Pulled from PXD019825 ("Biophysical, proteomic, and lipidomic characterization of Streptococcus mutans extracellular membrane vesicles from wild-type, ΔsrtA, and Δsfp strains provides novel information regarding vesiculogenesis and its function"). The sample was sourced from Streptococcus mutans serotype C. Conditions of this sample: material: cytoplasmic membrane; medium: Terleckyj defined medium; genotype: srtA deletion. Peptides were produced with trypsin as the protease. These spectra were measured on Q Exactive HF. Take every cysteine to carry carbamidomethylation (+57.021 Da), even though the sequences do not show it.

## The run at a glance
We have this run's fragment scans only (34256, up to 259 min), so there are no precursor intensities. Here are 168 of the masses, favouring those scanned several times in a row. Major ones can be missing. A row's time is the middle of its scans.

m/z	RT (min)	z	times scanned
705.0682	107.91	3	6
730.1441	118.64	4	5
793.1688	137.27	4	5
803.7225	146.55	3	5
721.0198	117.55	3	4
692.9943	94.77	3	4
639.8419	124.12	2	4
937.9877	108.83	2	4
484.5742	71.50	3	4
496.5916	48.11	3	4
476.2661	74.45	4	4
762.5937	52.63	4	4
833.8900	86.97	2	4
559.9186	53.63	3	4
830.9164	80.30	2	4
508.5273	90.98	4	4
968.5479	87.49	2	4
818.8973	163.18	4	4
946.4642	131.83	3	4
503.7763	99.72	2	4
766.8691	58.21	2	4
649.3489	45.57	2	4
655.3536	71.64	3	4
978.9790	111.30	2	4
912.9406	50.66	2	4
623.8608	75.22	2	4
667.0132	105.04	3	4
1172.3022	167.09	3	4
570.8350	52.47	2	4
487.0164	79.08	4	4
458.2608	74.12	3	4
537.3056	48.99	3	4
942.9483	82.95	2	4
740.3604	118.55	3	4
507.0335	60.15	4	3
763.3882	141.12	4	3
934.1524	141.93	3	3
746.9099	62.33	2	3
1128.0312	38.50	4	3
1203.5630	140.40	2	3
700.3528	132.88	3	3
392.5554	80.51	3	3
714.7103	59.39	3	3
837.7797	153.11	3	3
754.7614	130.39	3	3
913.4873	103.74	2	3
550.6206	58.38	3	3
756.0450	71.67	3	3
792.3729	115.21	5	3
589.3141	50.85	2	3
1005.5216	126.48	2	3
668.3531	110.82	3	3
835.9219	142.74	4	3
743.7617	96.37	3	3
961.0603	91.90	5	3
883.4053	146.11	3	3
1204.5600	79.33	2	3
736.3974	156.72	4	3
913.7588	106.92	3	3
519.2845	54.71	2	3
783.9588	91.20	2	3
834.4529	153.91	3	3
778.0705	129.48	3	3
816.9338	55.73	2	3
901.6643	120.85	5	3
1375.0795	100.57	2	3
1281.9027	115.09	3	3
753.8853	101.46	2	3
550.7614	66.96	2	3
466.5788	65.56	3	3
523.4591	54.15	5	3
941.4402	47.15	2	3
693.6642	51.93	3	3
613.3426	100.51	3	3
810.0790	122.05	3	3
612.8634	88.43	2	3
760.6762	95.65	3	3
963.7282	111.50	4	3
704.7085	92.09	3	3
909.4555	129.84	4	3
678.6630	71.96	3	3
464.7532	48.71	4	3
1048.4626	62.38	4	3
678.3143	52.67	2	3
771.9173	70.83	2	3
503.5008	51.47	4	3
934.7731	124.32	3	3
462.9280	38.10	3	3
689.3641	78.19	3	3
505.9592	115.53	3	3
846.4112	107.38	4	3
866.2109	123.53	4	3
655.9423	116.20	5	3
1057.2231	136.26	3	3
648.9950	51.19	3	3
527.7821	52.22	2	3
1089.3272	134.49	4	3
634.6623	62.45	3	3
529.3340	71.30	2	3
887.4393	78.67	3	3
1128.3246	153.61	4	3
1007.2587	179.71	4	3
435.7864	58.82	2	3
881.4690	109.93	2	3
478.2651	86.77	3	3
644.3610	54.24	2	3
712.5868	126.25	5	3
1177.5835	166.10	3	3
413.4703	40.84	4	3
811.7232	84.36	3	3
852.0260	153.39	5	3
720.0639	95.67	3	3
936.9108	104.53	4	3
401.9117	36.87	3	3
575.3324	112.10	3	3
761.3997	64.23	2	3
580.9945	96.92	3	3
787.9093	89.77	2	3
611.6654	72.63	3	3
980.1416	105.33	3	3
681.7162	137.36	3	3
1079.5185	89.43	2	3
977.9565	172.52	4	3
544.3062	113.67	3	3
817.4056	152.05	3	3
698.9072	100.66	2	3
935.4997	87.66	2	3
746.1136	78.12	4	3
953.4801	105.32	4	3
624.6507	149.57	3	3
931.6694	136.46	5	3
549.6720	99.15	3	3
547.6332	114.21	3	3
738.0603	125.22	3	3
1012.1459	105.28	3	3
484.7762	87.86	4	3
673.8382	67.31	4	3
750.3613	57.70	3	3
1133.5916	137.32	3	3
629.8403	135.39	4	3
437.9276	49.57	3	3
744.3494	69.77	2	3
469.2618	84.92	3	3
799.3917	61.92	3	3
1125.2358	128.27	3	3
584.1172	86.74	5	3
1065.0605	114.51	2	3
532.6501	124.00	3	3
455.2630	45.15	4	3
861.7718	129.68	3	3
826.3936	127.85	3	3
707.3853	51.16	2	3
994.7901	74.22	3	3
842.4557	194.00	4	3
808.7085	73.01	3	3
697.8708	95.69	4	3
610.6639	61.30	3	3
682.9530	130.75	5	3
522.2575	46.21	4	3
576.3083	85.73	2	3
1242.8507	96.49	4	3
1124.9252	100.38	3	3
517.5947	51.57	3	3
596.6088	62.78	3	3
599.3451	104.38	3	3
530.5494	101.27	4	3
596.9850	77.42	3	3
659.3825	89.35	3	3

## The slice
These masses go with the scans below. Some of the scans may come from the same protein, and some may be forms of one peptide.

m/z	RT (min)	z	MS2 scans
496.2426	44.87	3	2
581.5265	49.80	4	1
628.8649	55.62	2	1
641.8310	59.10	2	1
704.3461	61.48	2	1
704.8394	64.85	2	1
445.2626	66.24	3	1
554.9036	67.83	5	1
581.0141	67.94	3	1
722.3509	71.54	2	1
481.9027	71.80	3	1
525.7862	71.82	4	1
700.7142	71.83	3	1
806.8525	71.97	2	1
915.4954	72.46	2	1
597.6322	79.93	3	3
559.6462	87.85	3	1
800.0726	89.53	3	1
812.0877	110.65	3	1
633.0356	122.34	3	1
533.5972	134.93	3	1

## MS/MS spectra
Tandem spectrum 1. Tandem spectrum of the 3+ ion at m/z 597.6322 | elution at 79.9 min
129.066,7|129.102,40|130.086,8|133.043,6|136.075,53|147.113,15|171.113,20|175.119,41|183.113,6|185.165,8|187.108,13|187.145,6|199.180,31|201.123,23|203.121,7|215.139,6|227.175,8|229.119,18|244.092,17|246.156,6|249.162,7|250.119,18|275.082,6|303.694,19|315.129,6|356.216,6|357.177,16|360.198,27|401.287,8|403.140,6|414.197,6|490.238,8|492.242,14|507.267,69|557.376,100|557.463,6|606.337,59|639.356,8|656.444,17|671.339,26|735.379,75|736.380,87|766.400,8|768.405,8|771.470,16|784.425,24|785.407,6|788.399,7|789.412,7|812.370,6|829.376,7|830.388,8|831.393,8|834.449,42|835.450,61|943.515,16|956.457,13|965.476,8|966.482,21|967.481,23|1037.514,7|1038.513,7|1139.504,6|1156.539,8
Candidate: no confident match

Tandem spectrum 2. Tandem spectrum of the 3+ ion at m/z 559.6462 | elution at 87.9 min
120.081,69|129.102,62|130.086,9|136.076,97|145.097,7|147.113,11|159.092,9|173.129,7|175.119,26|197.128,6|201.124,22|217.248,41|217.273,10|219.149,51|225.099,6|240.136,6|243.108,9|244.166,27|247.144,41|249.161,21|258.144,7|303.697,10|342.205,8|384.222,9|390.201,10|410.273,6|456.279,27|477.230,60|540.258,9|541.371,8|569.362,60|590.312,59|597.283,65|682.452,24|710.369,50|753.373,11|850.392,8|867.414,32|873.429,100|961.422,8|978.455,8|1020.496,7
Candidate: KVLDIIQNYLSNEK (very high)
Fragment assignments: 129.102 = y(1)-H2O | 130.086 = y(1)-NH3 | 136.076 = imm Y | 147.113 = y(1) | 258.144 = y(2)-H2O | 390.201 = y(3) | 456.279 = b(4) | 477.230 = y(4) | 541.371 = a(5) | 569.362 = b(5) | 590.312 = y(5) | 682.452 = b(6) | 753.373 = y(6) | 850.392 = y(7)-NH3 | 867.414 = y(7) | 978.455 = y(8)-NH3
Likely also present: VFYIGSMFR (2+, m/z 560.29): 175.119 = y(1) | 247.144 = b(2) | 540.258 = y(4) | 597.283 = y(5) | 873.429 = y(7) | 1020.496 = y(8)

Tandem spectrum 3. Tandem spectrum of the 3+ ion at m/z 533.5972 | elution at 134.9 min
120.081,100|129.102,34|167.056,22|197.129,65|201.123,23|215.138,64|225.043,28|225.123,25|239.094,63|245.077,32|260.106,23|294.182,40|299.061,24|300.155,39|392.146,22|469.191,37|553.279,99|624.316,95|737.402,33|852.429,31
Candidate: EIEDFIDLAMQFK (high)
Fragment assignments: 120.081 = imm F | 129.102 = y(1)-H2O | 215.138 = a(2) | 225.123 = b(2)-H2O | 245.077 = internal ED | 260.106 = internal MQ | 294.182 = y(2) | 300.155 = internal DLA | 392.146 = internal EDF | 469.191 = b(4)-H2O | 553.279 = y(4) | 624.316 = y(5) | 737.402 = y(6) | 852.429 = y(7)

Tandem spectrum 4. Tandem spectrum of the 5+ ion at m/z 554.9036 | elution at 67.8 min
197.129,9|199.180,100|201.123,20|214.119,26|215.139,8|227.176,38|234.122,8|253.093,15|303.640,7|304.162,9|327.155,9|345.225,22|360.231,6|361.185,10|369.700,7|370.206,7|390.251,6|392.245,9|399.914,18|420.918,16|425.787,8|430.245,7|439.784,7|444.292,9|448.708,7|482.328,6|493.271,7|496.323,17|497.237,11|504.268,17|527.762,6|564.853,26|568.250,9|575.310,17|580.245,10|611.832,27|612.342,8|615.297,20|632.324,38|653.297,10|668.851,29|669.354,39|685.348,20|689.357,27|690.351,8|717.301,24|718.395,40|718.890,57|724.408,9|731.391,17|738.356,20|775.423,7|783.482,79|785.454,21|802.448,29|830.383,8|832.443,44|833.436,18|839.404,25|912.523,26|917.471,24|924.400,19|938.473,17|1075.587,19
Candidate: VRKPNALVLHCLPAFHDLNTEIGR (very high)
Fragment assignments: 345.225 = y(3) | 390.251 = b(7) 2+ | 430.245 = b(11) 3+ | 439.784 = b(8) 2+ | 496.323 = b(9) 2+ | 527.762 = y(9) 2+ | 564.853 = b(10) 2+ | 575.310 = y(5) | 685.348 = y(12) 2+ | 689.357 = y(6) | 785.454 = b(14) 2+ | 802.448 = y(7) | 917.471 = y(8) | 938.473 = y(16)-NH3 2+
Likely also present: LIVNFYEPNKGIVR (3+, m/z 554.65): 227.176 = b(2) | 444.292 = y(4) | 783.482 = y(7) | 912.523 = y(8) | 1075.587 = y(9)

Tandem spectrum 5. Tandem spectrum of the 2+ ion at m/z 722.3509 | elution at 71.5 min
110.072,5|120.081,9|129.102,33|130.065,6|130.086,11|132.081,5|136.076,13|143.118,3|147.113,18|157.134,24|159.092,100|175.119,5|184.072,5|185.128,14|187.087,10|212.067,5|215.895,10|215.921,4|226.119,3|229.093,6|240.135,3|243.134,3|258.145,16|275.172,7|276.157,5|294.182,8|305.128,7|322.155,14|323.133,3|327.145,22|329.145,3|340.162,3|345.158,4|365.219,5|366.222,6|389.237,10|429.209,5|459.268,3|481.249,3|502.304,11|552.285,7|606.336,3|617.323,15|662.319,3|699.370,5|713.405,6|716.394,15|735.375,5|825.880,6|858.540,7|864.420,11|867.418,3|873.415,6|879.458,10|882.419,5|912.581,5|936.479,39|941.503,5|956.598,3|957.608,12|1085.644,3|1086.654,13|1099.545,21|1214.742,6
Candidate: GTWYGYVDNLQK (very high)
Fragment assignments: 129.102 = y(1)-H2O | 130.086 = y(1)-NH3 | 136.076 = imm Y | 147.113 = y(1) | 159.092 = imm W | 258.145 = y(2)-NH3 | 275.172 = y(2) | 327.145 = b(3)-H2O | 329.145 = internal VDN | 345.158 = b(3) | 502.304 = y(4) | 617.323 = y(5) | 699.370 = y(6)-NH3 | 716.394 = y(6) | 879.458 = y(7) | 936.479 = y(8) | 1099.545 = y(9)

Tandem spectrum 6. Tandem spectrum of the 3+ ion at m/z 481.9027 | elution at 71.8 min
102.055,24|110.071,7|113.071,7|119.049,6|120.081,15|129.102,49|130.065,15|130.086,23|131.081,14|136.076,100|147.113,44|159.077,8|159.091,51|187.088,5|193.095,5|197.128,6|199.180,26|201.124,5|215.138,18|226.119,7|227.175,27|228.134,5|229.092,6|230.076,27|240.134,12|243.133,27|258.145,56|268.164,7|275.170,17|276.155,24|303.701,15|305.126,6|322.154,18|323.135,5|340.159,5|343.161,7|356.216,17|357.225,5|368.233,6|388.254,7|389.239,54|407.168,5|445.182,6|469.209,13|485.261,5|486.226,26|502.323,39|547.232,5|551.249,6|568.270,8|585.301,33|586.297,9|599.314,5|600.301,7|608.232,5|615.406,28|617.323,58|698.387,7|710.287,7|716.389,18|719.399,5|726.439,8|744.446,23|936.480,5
The same neutral mass as scan 5, in a different charge state and at about the same time. Shared peaks include scan 5's y(1), y(2), y(5), y(6) and y(8).
Candidate: GTWYGYVDNLQK (very high)
Fragment assignments: 129.102 = y(1)-H2O | 130.086 = y(1)-NH3 | 131.081 = a(2) | 136.076 = imm Y | 147.113 = y(1) | 159.077 = b(2) | 159.091 = imm W | 258.145 = y(2)-NH3 | 275.170 = y(2) | 343.161 = internal DNL | 388.254 = y(3) | 407.168 = internal WYG | 547.232 = b(5)-H2O | 599.314 = y(5)-H2O | 600.301 = y(5)-NH3 | 617.323 = y(5) | 698.387 = y(6)-H2O | 710.287 = b(6)-H2O | 716.389 = y(6) | 936.480 = y(8)
Likely also present: NNKEVLELILEK (3+, m/z 481.28): 229.092 = b(2) | 276.155 = y(2) | 389.239 = y(3) | 486.226 = b(4) | 502.323 = y(4) | 585.301 = b(5) | 615.406 = y(5) | 744.446 = y(6)

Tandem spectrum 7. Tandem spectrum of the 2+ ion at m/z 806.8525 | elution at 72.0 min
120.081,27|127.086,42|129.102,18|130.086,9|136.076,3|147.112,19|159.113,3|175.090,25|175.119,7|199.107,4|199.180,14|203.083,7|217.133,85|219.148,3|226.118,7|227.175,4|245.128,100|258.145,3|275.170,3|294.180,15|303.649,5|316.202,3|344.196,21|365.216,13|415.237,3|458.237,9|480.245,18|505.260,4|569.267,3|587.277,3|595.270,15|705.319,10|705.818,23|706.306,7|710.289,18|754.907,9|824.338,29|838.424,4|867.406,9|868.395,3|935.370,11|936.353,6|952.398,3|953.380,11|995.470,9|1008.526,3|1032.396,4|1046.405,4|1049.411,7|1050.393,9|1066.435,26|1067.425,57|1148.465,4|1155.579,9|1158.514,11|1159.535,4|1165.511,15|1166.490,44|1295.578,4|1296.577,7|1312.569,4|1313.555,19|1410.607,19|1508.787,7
Candidate: no confident match

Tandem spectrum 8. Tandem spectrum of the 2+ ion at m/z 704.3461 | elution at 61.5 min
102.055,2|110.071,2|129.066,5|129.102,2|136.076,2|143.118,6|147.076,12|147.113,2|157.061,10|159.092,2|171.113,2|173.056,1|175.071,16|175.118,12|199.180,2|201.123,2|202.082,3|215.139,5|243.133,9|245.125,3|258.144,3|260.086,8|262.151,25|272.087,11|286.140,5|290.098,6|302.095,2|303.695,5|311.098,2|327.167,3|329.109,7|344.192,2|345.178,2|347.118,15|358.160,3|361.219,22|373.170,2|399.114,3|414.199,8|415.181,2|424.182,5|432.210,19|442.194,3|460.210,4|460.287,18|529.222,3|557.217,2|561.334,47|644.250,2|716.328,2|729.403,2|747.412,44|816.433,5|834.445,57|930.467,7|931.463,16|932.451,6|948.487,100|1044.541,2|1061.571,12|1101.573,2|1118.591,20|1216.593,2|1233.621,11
Candidate: SSDGLNSWTVVSR (very high)
Fragment assignments: 143.118 = internal GL-CO | 147.076 = a(2) | 157.061 = b(2)-H2O | 159.092 = imm W | 171.113 = internal GL | 173.056 = internal DG | 175.071 = b(2) | 175.118 = y(1) | 201.123 = internal TV | 202.082 = internal NS | 245.125 = y(2)-NH3 | 260.086 = internal SDG | 262.151 = y(2) | 272.087 = b(3)-H2O | 286.140 = internal DGL | 290.098 = b(3) | 329.109 = b(4)-H2O | 344.192 = y(3)-NH3 | 347.118 = b(4) | 361.219 = y(3) | 373.170 = internal SDGL | 442.194 = b(5)-H2O | 460.287 = y(4) | 557.217 = b(6)-NH3 | 561.334 = y(5) | 644.250 = b(7)-NH3 | 729.403 = y(6)-H2O | 747.412 = y(6) | 816.433 = y(7)-H2O | 834.445 = y(7) | 931.463 = y(8)-NH3 | 948.487 = y(8) | 1044.541 = y(9)-NH3 | 1061.571 = y(9) | 1101.573 = y(10)-NH3 | 1118.591 = y(10) | 1216.593 = y(11)-NH3 | 1233.621 = y(11)

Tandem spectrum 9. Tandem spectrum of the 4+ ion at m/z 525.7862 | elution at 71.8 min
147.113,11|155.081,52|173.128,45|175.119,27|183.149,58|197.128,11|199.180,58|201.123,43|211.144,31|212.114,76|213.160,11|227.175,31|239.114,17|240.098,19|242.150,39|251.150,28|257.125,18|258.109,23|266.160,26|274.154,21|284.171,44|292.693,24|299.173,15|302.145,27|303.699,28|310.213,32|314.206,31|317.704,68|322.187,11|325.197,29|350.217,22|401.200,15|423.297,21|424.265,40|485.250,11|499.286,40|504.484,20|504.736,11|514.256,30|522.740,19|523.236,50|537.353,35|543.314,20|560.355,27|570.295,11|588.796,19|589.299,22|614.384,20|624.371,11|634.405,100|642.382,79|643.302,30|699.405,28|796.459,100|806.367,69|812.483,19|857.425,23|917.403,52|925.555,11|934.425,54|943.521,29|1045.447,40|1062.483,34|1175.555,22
Candidate: LKQEISLLLQQYETEHK (high)
Fragment assignments: 147.113 = y(1) | 266.160 = y(2)-H2O | 284.171 = y(2) | 314.206 = internal ISL | 499.286 = b(4) | 514.256 = y(4) | 522.740 = y(8)-H2O 2+ | 523.236 = y(8)-NH3 2+ | 643.302 = y(5) | 699.405 = b(6) | 806.367 = y(6) | 812.483 = b(7) | 857.425 = y(14)-NH3 2+ | 917.403 = y(7)-NH3 | 925.555 = b(8) | 934.425 = y(7) | 1045.447 = y(8)-NH3 | 1062.483 = y(8) | 1175.555 = y(9)

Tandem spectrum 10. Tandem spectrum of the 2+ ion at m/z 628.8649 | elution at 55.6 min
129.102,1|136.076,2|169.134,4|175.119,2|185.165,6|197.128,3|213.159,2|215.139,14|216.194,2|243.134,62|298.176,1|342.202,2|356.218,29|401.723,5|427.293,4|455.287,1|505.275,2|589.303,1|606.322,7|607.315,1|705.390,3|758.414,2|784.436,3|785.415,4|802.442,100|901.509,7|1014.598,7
Candidate: LELVPVTTQTR (very high)
Fragment assignments: 169.134 = internal VP-CO | 175.119 = y(1) | 185.165 = internal LV-CO | 197.128 = internal VP | 213.159 = internal LV | 215.139 = a(2) | 243.134 = b(2) | 298.176 = internal PVT | 342.202 = internal ELV | 356.218 = b(3) | 401.723 = y(7) 2+ | 427.293 = a(4) | 455.287 = b(4) | 505.275 = y(4) | 606.322 = y(5) | 705.390 = y(6) | 784.436 = y(7)-H2O | 785.415 = y(7)-NH3 | 802.442 = y(7) | 901.509 = y(8) | 1014.598 = y(9)

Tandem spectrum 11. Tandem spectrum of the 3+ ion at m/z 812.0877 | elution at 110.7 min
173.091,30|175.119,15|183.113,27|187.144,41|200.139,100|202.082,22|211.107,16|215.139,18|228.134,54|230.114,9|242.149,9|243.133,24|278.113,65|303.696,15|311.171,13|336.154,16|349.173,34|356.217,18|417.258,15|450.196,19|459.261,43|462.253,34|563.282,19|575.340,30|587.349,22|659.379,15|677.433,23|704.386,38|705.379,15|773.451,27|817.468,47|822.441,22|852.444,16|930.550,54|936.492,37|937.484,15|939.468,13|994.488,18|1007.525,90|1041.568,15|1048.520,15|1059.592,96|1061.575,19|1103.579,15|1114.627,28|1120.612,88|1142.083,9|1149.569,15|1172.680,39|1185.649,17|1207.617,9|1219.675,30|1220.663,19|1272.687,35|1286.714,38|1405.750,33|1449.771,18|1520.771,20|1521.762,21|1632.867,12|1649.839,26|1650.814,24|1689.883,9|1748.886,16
Candidate: NLTTQQVEDWVIANYLENRK (high)
Fragment assignments: 200.139 = a(2) | 211.107 = b(2)-NH3 | 228.134 = b(2) | 311.171 = b(3)-H2O | 417.258 = y(3) | 659.379 = y(5) | 822.441 = y(6) | 936.492 = y(7) | 994.488 = y(16)-NH3 2+ | 1007.525 = y(8) | 1103.579 = y(9)-NH3 | 1120.612 = y(9) | 1219.675 = y(10) | 1405.750 = y(11) | 1520.771 = y(12) | 1521.762 = y(12) isotope | 1649.839 = y(13) | 1748.886 = y(14)

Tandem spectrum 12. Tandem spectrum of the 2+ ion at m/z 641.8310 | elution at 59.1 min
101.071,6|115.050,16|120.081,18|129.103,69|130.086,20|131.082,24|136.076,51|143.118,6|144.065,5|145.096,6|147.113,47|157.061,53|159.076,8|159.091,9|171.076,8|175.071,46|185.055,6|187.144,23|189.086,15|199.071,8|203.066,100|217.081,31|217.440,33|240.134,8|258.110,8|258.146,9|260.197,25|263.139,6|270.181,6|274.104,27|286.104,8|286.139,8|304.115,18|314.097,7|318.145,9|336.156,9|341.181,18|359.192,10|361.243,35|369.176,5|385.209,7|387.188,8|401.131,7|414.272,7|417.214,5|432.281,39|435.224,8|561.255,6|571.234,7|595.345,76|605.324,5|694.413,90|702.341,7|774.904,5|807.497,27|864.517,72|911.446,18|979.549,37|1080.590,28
Candidate: SDTDGLVYATIK (very high)
Fragment assignments: 129.103 = y(1)-H2O | 130.086 = y(1)-NH3 | 136.076 = imm Y | 147.113 = y(1) | 175.071 = a(2) | 185.055 = b(2)-H2O | 189.086 = internal DT-CO | 199.071 = internal DT-H2O | 203.066 = b(2) | 217.081 = internal DT | 260.197 = y(2) | 263.139 = internal VY | 270.181 = internal GLV | 274.104 = internal TDG | 286.104 = b(3)-H2O | 286.139 = internal DGL | 304.115 = b(3) | 318.145 = internal YAT-H2O | 336.156 = internal YAT | 361.243 = y(3) | 385.209 = internal DGLV | 387.188 = internal TDGL | 401.131 = b(4)-H2O | 414.272 = y(4)-H2O | 432.281 = y(4) | 435.224 = internal VYAT | 571.234 = b(6)-H2O | 595.345 = y(5) | 694.413 = y(6) | 807.497 = y(7) | 864.517 = y(8) | 979.549 = y(9) | 1080.590 = y(10)

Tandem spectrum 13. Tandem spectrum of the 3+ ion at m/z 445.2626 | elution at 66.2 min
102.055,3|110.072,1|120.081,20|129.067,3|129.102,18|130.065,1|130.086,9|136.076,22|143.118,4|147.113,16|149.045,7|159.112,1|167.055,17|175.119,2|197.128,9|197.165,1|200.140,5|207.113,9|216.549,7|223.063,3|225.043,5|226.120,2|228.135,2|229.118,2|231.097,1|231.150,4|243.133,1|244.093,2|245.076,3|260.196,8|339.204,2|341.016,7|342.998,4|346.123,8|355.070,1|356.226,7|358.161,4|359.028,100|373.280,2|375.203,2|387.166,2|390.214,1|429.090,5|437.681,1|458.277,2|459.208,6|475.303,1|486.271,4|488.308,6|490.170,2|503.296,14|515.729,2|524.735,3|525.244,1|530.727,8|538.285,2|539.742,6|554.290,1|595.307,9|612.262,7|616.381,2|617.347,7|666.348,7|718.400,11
Candidate: KNIFLTEDLIK (very high)
Fragment assignments: 102.055 = imm E | 120.081 = imm F | 129.102 = y(1)-H2O | 130.086 = y(1)-NH3 | 147.113 = y(1) | 226.120 = b(2)-NH3 | 260.196 = y(2) | 339.204 = b(3)-NH3 | 346.123 = internal TED | 356.226 = b(3) | 358.161 = internal EDL | 373.280 = y(3) | 375.203 = internal NIF | 459.208 = internal LTED | 475.303 = a(4) | 486.271 = b(4)-NH3 | 488.308 = y(4) | 503.296 = b(4) | 616.381 = b(5) | 617.347 = y(5) | 718.400 = y(6)

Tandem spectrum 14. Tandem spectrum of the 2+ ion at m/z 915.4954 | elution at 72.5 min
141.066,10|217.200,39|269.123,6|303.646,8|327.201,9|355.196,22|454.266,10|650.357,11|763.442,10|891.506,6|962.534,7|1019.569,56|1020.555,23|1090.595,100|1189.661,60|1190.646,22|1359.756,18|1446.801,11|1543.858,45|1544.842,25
Candidate: GTQPSGLVAGAQLGGVYVR (very high)
Fragment assignments: 141.066 = b(2)-H2O | 269.123 = b(3)-H2O | 327.201 = internal LGGV | 355.196 = internal PSGL | 454.266 = internal PSGLV | 650.357 = y(6) | 763.442 = y(7) | 891.506 = y(8) | 962.534 = y(9) | 1019.569 = y(10) | 1090.595 = y(11) | 1189.661 = y(12) | 1359.756 = y(14) | 1446.801 = y(15) | 1543.858 = y(16)

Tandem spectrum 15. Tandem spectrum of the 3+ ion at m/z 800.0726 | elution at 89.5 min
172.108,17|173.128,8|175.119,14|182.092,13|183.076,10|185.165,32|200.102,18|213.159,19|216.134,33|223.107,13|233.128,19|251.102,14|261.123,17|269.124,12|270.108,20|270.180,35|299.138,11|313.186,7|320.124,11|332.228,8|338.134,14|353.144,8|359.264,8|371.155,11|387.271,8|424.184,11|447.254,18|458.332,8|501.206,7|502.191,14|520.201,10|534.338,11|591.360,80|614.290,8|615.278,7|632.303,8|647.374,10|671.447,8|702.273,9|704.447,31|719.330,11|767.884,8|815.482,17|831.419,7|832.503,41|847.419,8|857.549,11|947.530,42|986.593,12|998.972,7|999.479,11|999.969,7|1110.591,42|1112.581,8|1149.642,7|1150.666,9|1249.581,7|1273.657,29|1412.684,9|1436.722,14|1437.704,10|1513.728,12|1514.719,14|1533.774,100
Candidate: QASYSISKPYYYDQIGFLVR (very high)
Fragment assignments: 172.108 = a(2) | 175.119 = y(1) | 182.092 = b(2)-H2O | 183.076 = b(2)-NH3 | 185.165 = internal LV-CO | 200.102 = b(2) | 213.159 = internal LV | 216.134 = internal SK | 223.107 = internal SY-CO | 233.128 = internal PY-CO | 251.102 = internal SY | 261.123 = internal PY | 269.124 = b(3)-H2O | 270.108 = b(3)-NH3 | 313.186 = internal SKP | 320.124 = internal SYS-H2O | 338.134 = internal SYS | 387.271 = y(3) | 424.184 = internal PYY | 520.201 = b(5)-NH3 | 534.338 = y(4) | 591.360 = y(5) | 632.303 = b(6)-H2O | 702.273 = internal PYYYD | 704.447 = y(6) | 719.330 = b(7)-H2O | 815.482 = y(7)-NH3 | 832.503 = y(7) | 947.530 = y(8) | 1110.591 = y(9) | 1273.657 = y(10) | 1436.722 = y(11) | 1533.774 = y(12)
Likely also present: QKVYDFSDTYYESVNVVIVK (3+, m/z 799.40): 359.264 = y(3) | 458.332 = y(4) | 671.447 = y(6) | 857.549 = y(8) | 986.593 = y(9)

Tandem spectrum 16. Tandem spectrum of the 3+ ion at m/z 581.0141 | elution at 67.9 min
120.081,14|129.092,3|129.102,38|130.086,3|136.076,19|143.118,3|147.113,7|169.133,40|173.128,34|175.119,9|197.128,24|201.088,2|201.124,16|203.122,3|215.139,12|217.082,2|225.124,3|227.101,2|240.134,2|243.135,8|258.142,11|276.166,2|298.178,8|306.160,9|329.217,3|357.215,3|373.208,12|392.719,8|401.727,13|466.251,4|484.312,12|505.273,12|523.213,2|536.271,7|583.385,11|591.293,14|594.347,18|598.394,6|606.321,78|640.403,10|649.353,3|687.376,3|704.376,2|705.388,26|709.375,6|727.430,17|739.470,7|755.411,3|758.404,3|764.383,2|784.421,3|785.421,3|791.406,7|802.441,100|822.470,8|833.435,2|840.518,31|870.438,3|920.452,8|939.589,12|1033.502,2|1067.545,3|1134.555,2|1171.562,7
Against scan 10, this peptide measures about 484.31 Da heavier. Shared peaks include that scan's y(1), y(4), y(5), y(6), y(7) and y(7) 2+. Moved by the same mass: that scan's b(2) to 727.430 (b(7) here), b(3) to 840.518 (b(8) here), b(4) to 939.589 (b(9) here).
Candidate: SIGVKLELVPVTTQTR (very high)
Fragment assignments: 169.133 = internal VP-CO | 173.128 = a(2) | 175.119 = y(1) | 197.128 = internal VP | 201.124 = b(2) | 215.139 = internal LE-CO | 225.124 = internal LE-H2O | 240.134 = b(3)-H2O | 243.135 = internal LE | 258.142 = b(3) | 276.166 = y(2) | 298.178 = internal PVT | 329.217 = a(4) | 357.215 = b(4) | 392.719 = y(7)-H2O 2+ | 401.727 = y(7) 2+ | 484.312 = internal KLEL | 505.273 = y(4) | 598.394 = b(6) | 606.321 = y(5) | 687.376 = y(6)-H2O | 705.388 = y(6) | 727.430 = b(7) | 784.421 = y(7)-H2O | 785.421 = y(7)-NH3 | 802.441 = y(7) | 840.518 = b(8) | 939.589 = b(9)
Likely also present: NSELKPFYDIYPEK (3+, m/z 581.63): 147.113 = y(1) | 373.208 = y(3) | 536.271 = y(4) | 649.353 = y(5) | 764.383 = y(6) | 1171.562 = y(9)

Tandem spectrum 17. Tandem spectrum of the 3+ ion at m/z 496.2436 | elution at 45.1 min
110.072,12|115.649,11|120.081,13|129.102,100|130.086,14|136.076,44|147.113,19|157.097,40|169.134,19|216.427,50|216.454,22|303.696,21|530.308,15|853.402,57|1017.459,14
Candidate: VGVNTYCYHFVK (high)
Fragment assignments: 110.072 = imm H | 120.081 = imm F | 129.102 = a(2) | 130.086 = y(1)-NH3 | 136.076 = imm Y | 147.113 = y(1) | 157.097 = b(2) | 530.308 = y(4) | 853.402 = y(6)

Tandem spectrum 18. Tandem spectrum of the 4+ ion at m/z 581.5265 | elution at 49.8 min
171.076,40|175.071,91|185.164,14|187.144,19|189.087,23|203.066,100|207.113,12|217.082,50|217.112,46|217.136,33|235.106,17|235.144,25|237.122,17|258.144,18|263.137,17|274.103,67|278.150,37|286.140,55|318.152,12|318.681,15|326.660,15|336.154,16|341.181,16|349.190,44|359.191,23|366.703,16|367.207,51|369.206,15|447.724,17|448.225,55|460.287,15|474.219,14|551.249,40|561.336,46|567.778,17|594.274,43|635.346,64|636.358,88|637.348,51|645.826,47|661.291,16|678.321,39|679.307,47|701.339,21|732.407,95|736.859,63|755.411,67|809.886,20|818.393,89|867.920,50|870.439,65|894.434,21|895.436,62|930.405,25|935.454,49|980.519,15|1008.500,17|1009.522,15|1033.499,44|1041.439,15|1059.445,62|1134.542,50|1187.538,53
Candidate: SDTDGLVYATIKENHQSDAMK (very high)
Fragment assignments: 175.071 = a(2) | 203.066 = b(2) | 274.103 = internal TDG | 278.150 = y(2) | 286.140 = internal DGL | 336.154 = internal YAT | 349.190 = y(3) | 551.249 = y(5) | 594.274 = y(10) 2+ | 661.291 = y(6)-H2O | 679.307 = y(6) | 701.339 = y(12) 2+ | 736.859 = y(13) 2+ | 809.886 = y(14)-NH3 2+ | 818.393 = y(14) 2+ | 867.920 = y(15) 2+ | 930.405 = y(8) | 1041.439 = y(9)-H2O | 1059.445 = y(9) | 1187.538 = y(10)

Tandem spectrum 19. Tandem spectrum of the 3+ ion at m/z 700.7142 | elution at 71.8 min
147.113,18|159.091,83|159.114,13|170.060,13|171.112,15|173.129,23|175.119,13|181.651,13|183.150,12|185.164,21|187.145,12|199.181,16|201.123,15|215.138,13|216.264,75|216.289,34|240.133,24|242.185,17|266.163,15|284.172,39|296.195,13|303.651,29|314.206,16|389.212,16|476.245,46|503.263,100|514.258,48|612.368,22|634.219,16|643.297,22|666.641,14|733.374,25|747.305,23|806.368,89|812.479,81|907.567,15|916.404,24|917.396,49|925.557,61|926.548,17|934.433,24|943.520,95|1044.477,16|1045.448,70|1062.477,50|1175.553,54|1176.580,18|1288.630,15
The same neutral mass as scan 9, at another charge and at about the same time. Shared peaks include that scan's y(1), y(2), y(4), y(5), y(6), y(7), y(8) and y(9).
Candidate: LKQEISLLLQQYETEHK (very high)
Fragment assignments: 147.113 = y(1) | 173.129 = internal IS-CO | 201.123 = internal IS | 242.185 = b(2) | 284.172 = y(2) | 296.195 = internal ISL-H2O | 314.206 = internal ISL | 514.258 = y(4) | 612.368 = b(5) | 643.297 = y(5) | 806.368 = y(6) | 812.479 = b(7) | 907.567 = b(8)-H2O | 916.404 = y(7)-H2O | 917.396 = y(7)-NH3 | 925.557 = b(8) | 934.433 = y(7) | 1044.477 = y(8)-H2O | 1045.448 = y(8)-NH3 | 1062.477 = y(8) | 1175.553 = y(9) | 1288.630 = y(10)

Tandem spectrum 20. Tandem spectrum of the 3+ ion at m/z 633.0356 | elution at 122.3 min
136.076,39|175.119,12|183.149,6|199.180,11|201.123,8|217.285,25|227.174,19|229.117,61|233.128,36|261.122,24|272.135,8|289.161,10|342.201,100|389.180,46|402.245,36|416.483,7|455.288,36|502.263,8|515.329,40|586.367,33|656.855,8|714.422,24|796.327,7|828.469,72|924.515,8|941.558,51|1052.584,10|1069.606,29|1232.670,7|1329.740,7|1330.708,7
Candidate: IDLLLPYQINQALLNR (very high)
Fragment assignments: 136.076 = imm Y | 175.119 = y(1) | 199.180 = internal LL-CO | 201.123 = a(2) | 227.174 = internal LL | 229.117 = b(2) | 233.128 = internal PY-CO | 261.122 = internal PY | 272.135 = y(2)-NH3 | 289.161 = y(2) | 342.201 = b(3) | 389.180 = internal PYQ | 402.245 = y(3) | 455.288 = b(4) | 502.263 = internal LPYQ | 515.329 = y(4) | 586.367 = y(5) | 656.855 = y(11)-NH3 2+ | 714.422 = y(6) | 828.469 = y(7) | 924.515 = y(8)-NH3 | 941.558 = y(8) | 1052.584 = b(9)-NH3 | 1069.606 = y(9) | 1232.670 = y(10) | 1329.740 = y(11)

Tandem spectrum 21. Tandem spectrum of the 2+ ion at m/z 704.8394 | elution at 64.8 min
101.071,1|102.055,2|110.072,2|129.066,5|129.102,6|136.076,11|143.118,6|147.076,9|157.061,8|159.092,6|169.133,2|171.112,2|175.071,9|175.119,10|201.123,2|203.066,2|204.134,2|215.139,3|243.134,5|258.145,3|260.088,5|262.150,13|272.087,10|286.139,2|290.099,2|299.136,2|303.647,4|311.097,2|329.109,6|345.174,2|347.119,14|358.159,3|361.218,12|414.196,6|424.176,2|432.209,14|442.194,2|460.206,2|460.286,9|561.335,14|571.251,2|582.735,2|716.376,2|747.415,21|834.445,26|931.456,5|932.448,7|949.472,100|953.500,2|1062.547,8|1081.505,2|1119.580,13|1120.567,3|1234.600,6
Relative to scan 8, this peptide measures about 0.99 Da heavier. Recurring here: that scan's b(4), y(1), y(2), y(3), y(4), y(5), y(6) and y(7). Shifted by that mass: that scan's y(8) to 949.472, y(9) to 1062.547, y(10) to 1119.580, y(11) to 1234.600.
Candidate: SSDGLN(deam)SWTVVSR (very high)
Fragment assignments: 143.118 = internal GL-CO | 147.076 = a(2) | 157.061 = b(2)-H2O | 159.092 = imm W | 171.112 = internal GL | 175.071 = b(2) | 175.119 = y(1) | 201.123 = internal TV | 203.066 = internal SD | 260.088 = internal SDG | 262.150 = y(2) | 272.087 = b(3)-H2O | 286.139 = internal DGL | 290.099 = b(3) | 329.109 = b(4)-H2O | 347.119 = b(4) | 361.218 = y(3) | 432.209 = a(5) | 442.194 = b(5)-H2O | 460.206 = b(5) | 460.286 = y(4) | 561.335 = y(5) | 747.415 = y(6) | 834.445 = y(7) | 931.456 = y(8)-H2O | 932.448 = y(8)-NH3 | 949.472 = y(8) | 1062.547 = y(9) | 1119.580 = y(10) | 1234.600 = y(11)

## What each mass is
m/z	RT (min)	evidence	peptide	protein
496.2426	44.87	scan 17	VGVNTYCYHFVK	DUF4391 domain-containing protein (A0AAX1K4G0)
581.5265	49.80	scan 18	SDTDGLVYATIKENHQSDAMK	DUF4391 domain-containing protein (A0AAX1K4G0)
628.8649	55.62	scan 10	LELVPVTTQTR	Transporter substrate-binding domain-containing protein (A0AAX1K2U7)
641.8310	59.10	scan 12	SDTDGLVYATIK	DUF4391 domain-containing protein (A0AAX1K4G0)
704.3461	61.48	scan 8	SSDGLNSWTVVSR	DUF4391 domain-containing protein (A0AAX1K4G0)
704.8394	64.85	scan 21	SSDGLN(deam)SWTVVSR	DUF4391 domain-containing protein (A0AAX1K4G0)
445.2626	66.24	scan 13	KNIFLTEDLIK	SMEK domain-containing protein (Q8DSK8)
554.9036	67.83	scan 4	VRKPNALVLHCLPAFHDLNTEIGR	argF
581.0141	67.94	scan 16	SIGVKLELVPVTTQTR	Transporter substrate-binding domain-containing protein (A0AAX1K2U7)
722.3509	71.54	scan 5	GTWYGYVDNLQK	DUF4391 domain-containing protein (A0AAX1K4G0)
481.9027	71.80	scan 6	GTWYGYVDNLQK	DUF4391 domain-containing protein (A0AAX1K4G0)
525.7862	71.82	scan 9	LKQEISLLLQQYETEHK	DUF4391 domain-containing protein (A0AAX1K4G0)
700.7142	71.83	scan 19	LKQEISLLLQQYETEHK	DUF4391 domain-containing protein (A0AAX1K4G0)
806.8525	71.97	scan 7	not assigned	-
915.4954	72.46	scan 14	GTQPSGLVAGAQLGGVYVR	DUF4391 domain-containing protein (A0AAX1K4G0)
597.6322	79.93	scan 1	not assigned	-
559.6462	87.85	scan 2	KVLDIIQNYLSNEK	SMEK domain-containing protein (Q8DSK8)
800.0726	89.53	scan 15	QASYSISKPYYYDQIGFLVR	Transporter substrate-binding domain-containing protein (A0AAX1K2U7)
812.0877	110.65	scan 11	NLTTQQVEDWVIANYLENRK	DUF4391 domain-containing protein (A0AAX1K4G0)
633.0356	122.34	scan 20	IDLLLPYQINQALLNR	argF
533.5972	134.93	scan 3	EIEDFIDLAMQFK	argF

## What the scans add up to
- Scans 2 and 13: 2 peptides of SMEK domain-containing protein (SMU_1773c, Q8DSK8). These scans cover residues 147-157 and 169-182 of its 311 residues.
- Scans 3, 4 and 20: 3 peptides of Ornithine carbamoyltransferase (argF, Q8DVC9). These scans cover residues 17-29 and 240-279 of its 326 residues.
- Scans 5, 6, 8, 9, 11, 12, 14, 17, 18, 19 and 21: 8 peptides of DUF4391 domain-containing protein (IGS65_002690, A0AAX1K4G0). These scans cover residues 46-62, 144-155, 186-216, 280-299, 315-335 and 361-373 of its 378 residues.
- Scans 10, 15 and 16: 3 peptides of Transporter substrate-binding domain-containing protein (IGS65_001110, A0AAX1K2U7). These scans cover residues 80-95 and 118-137 of its 270 residues.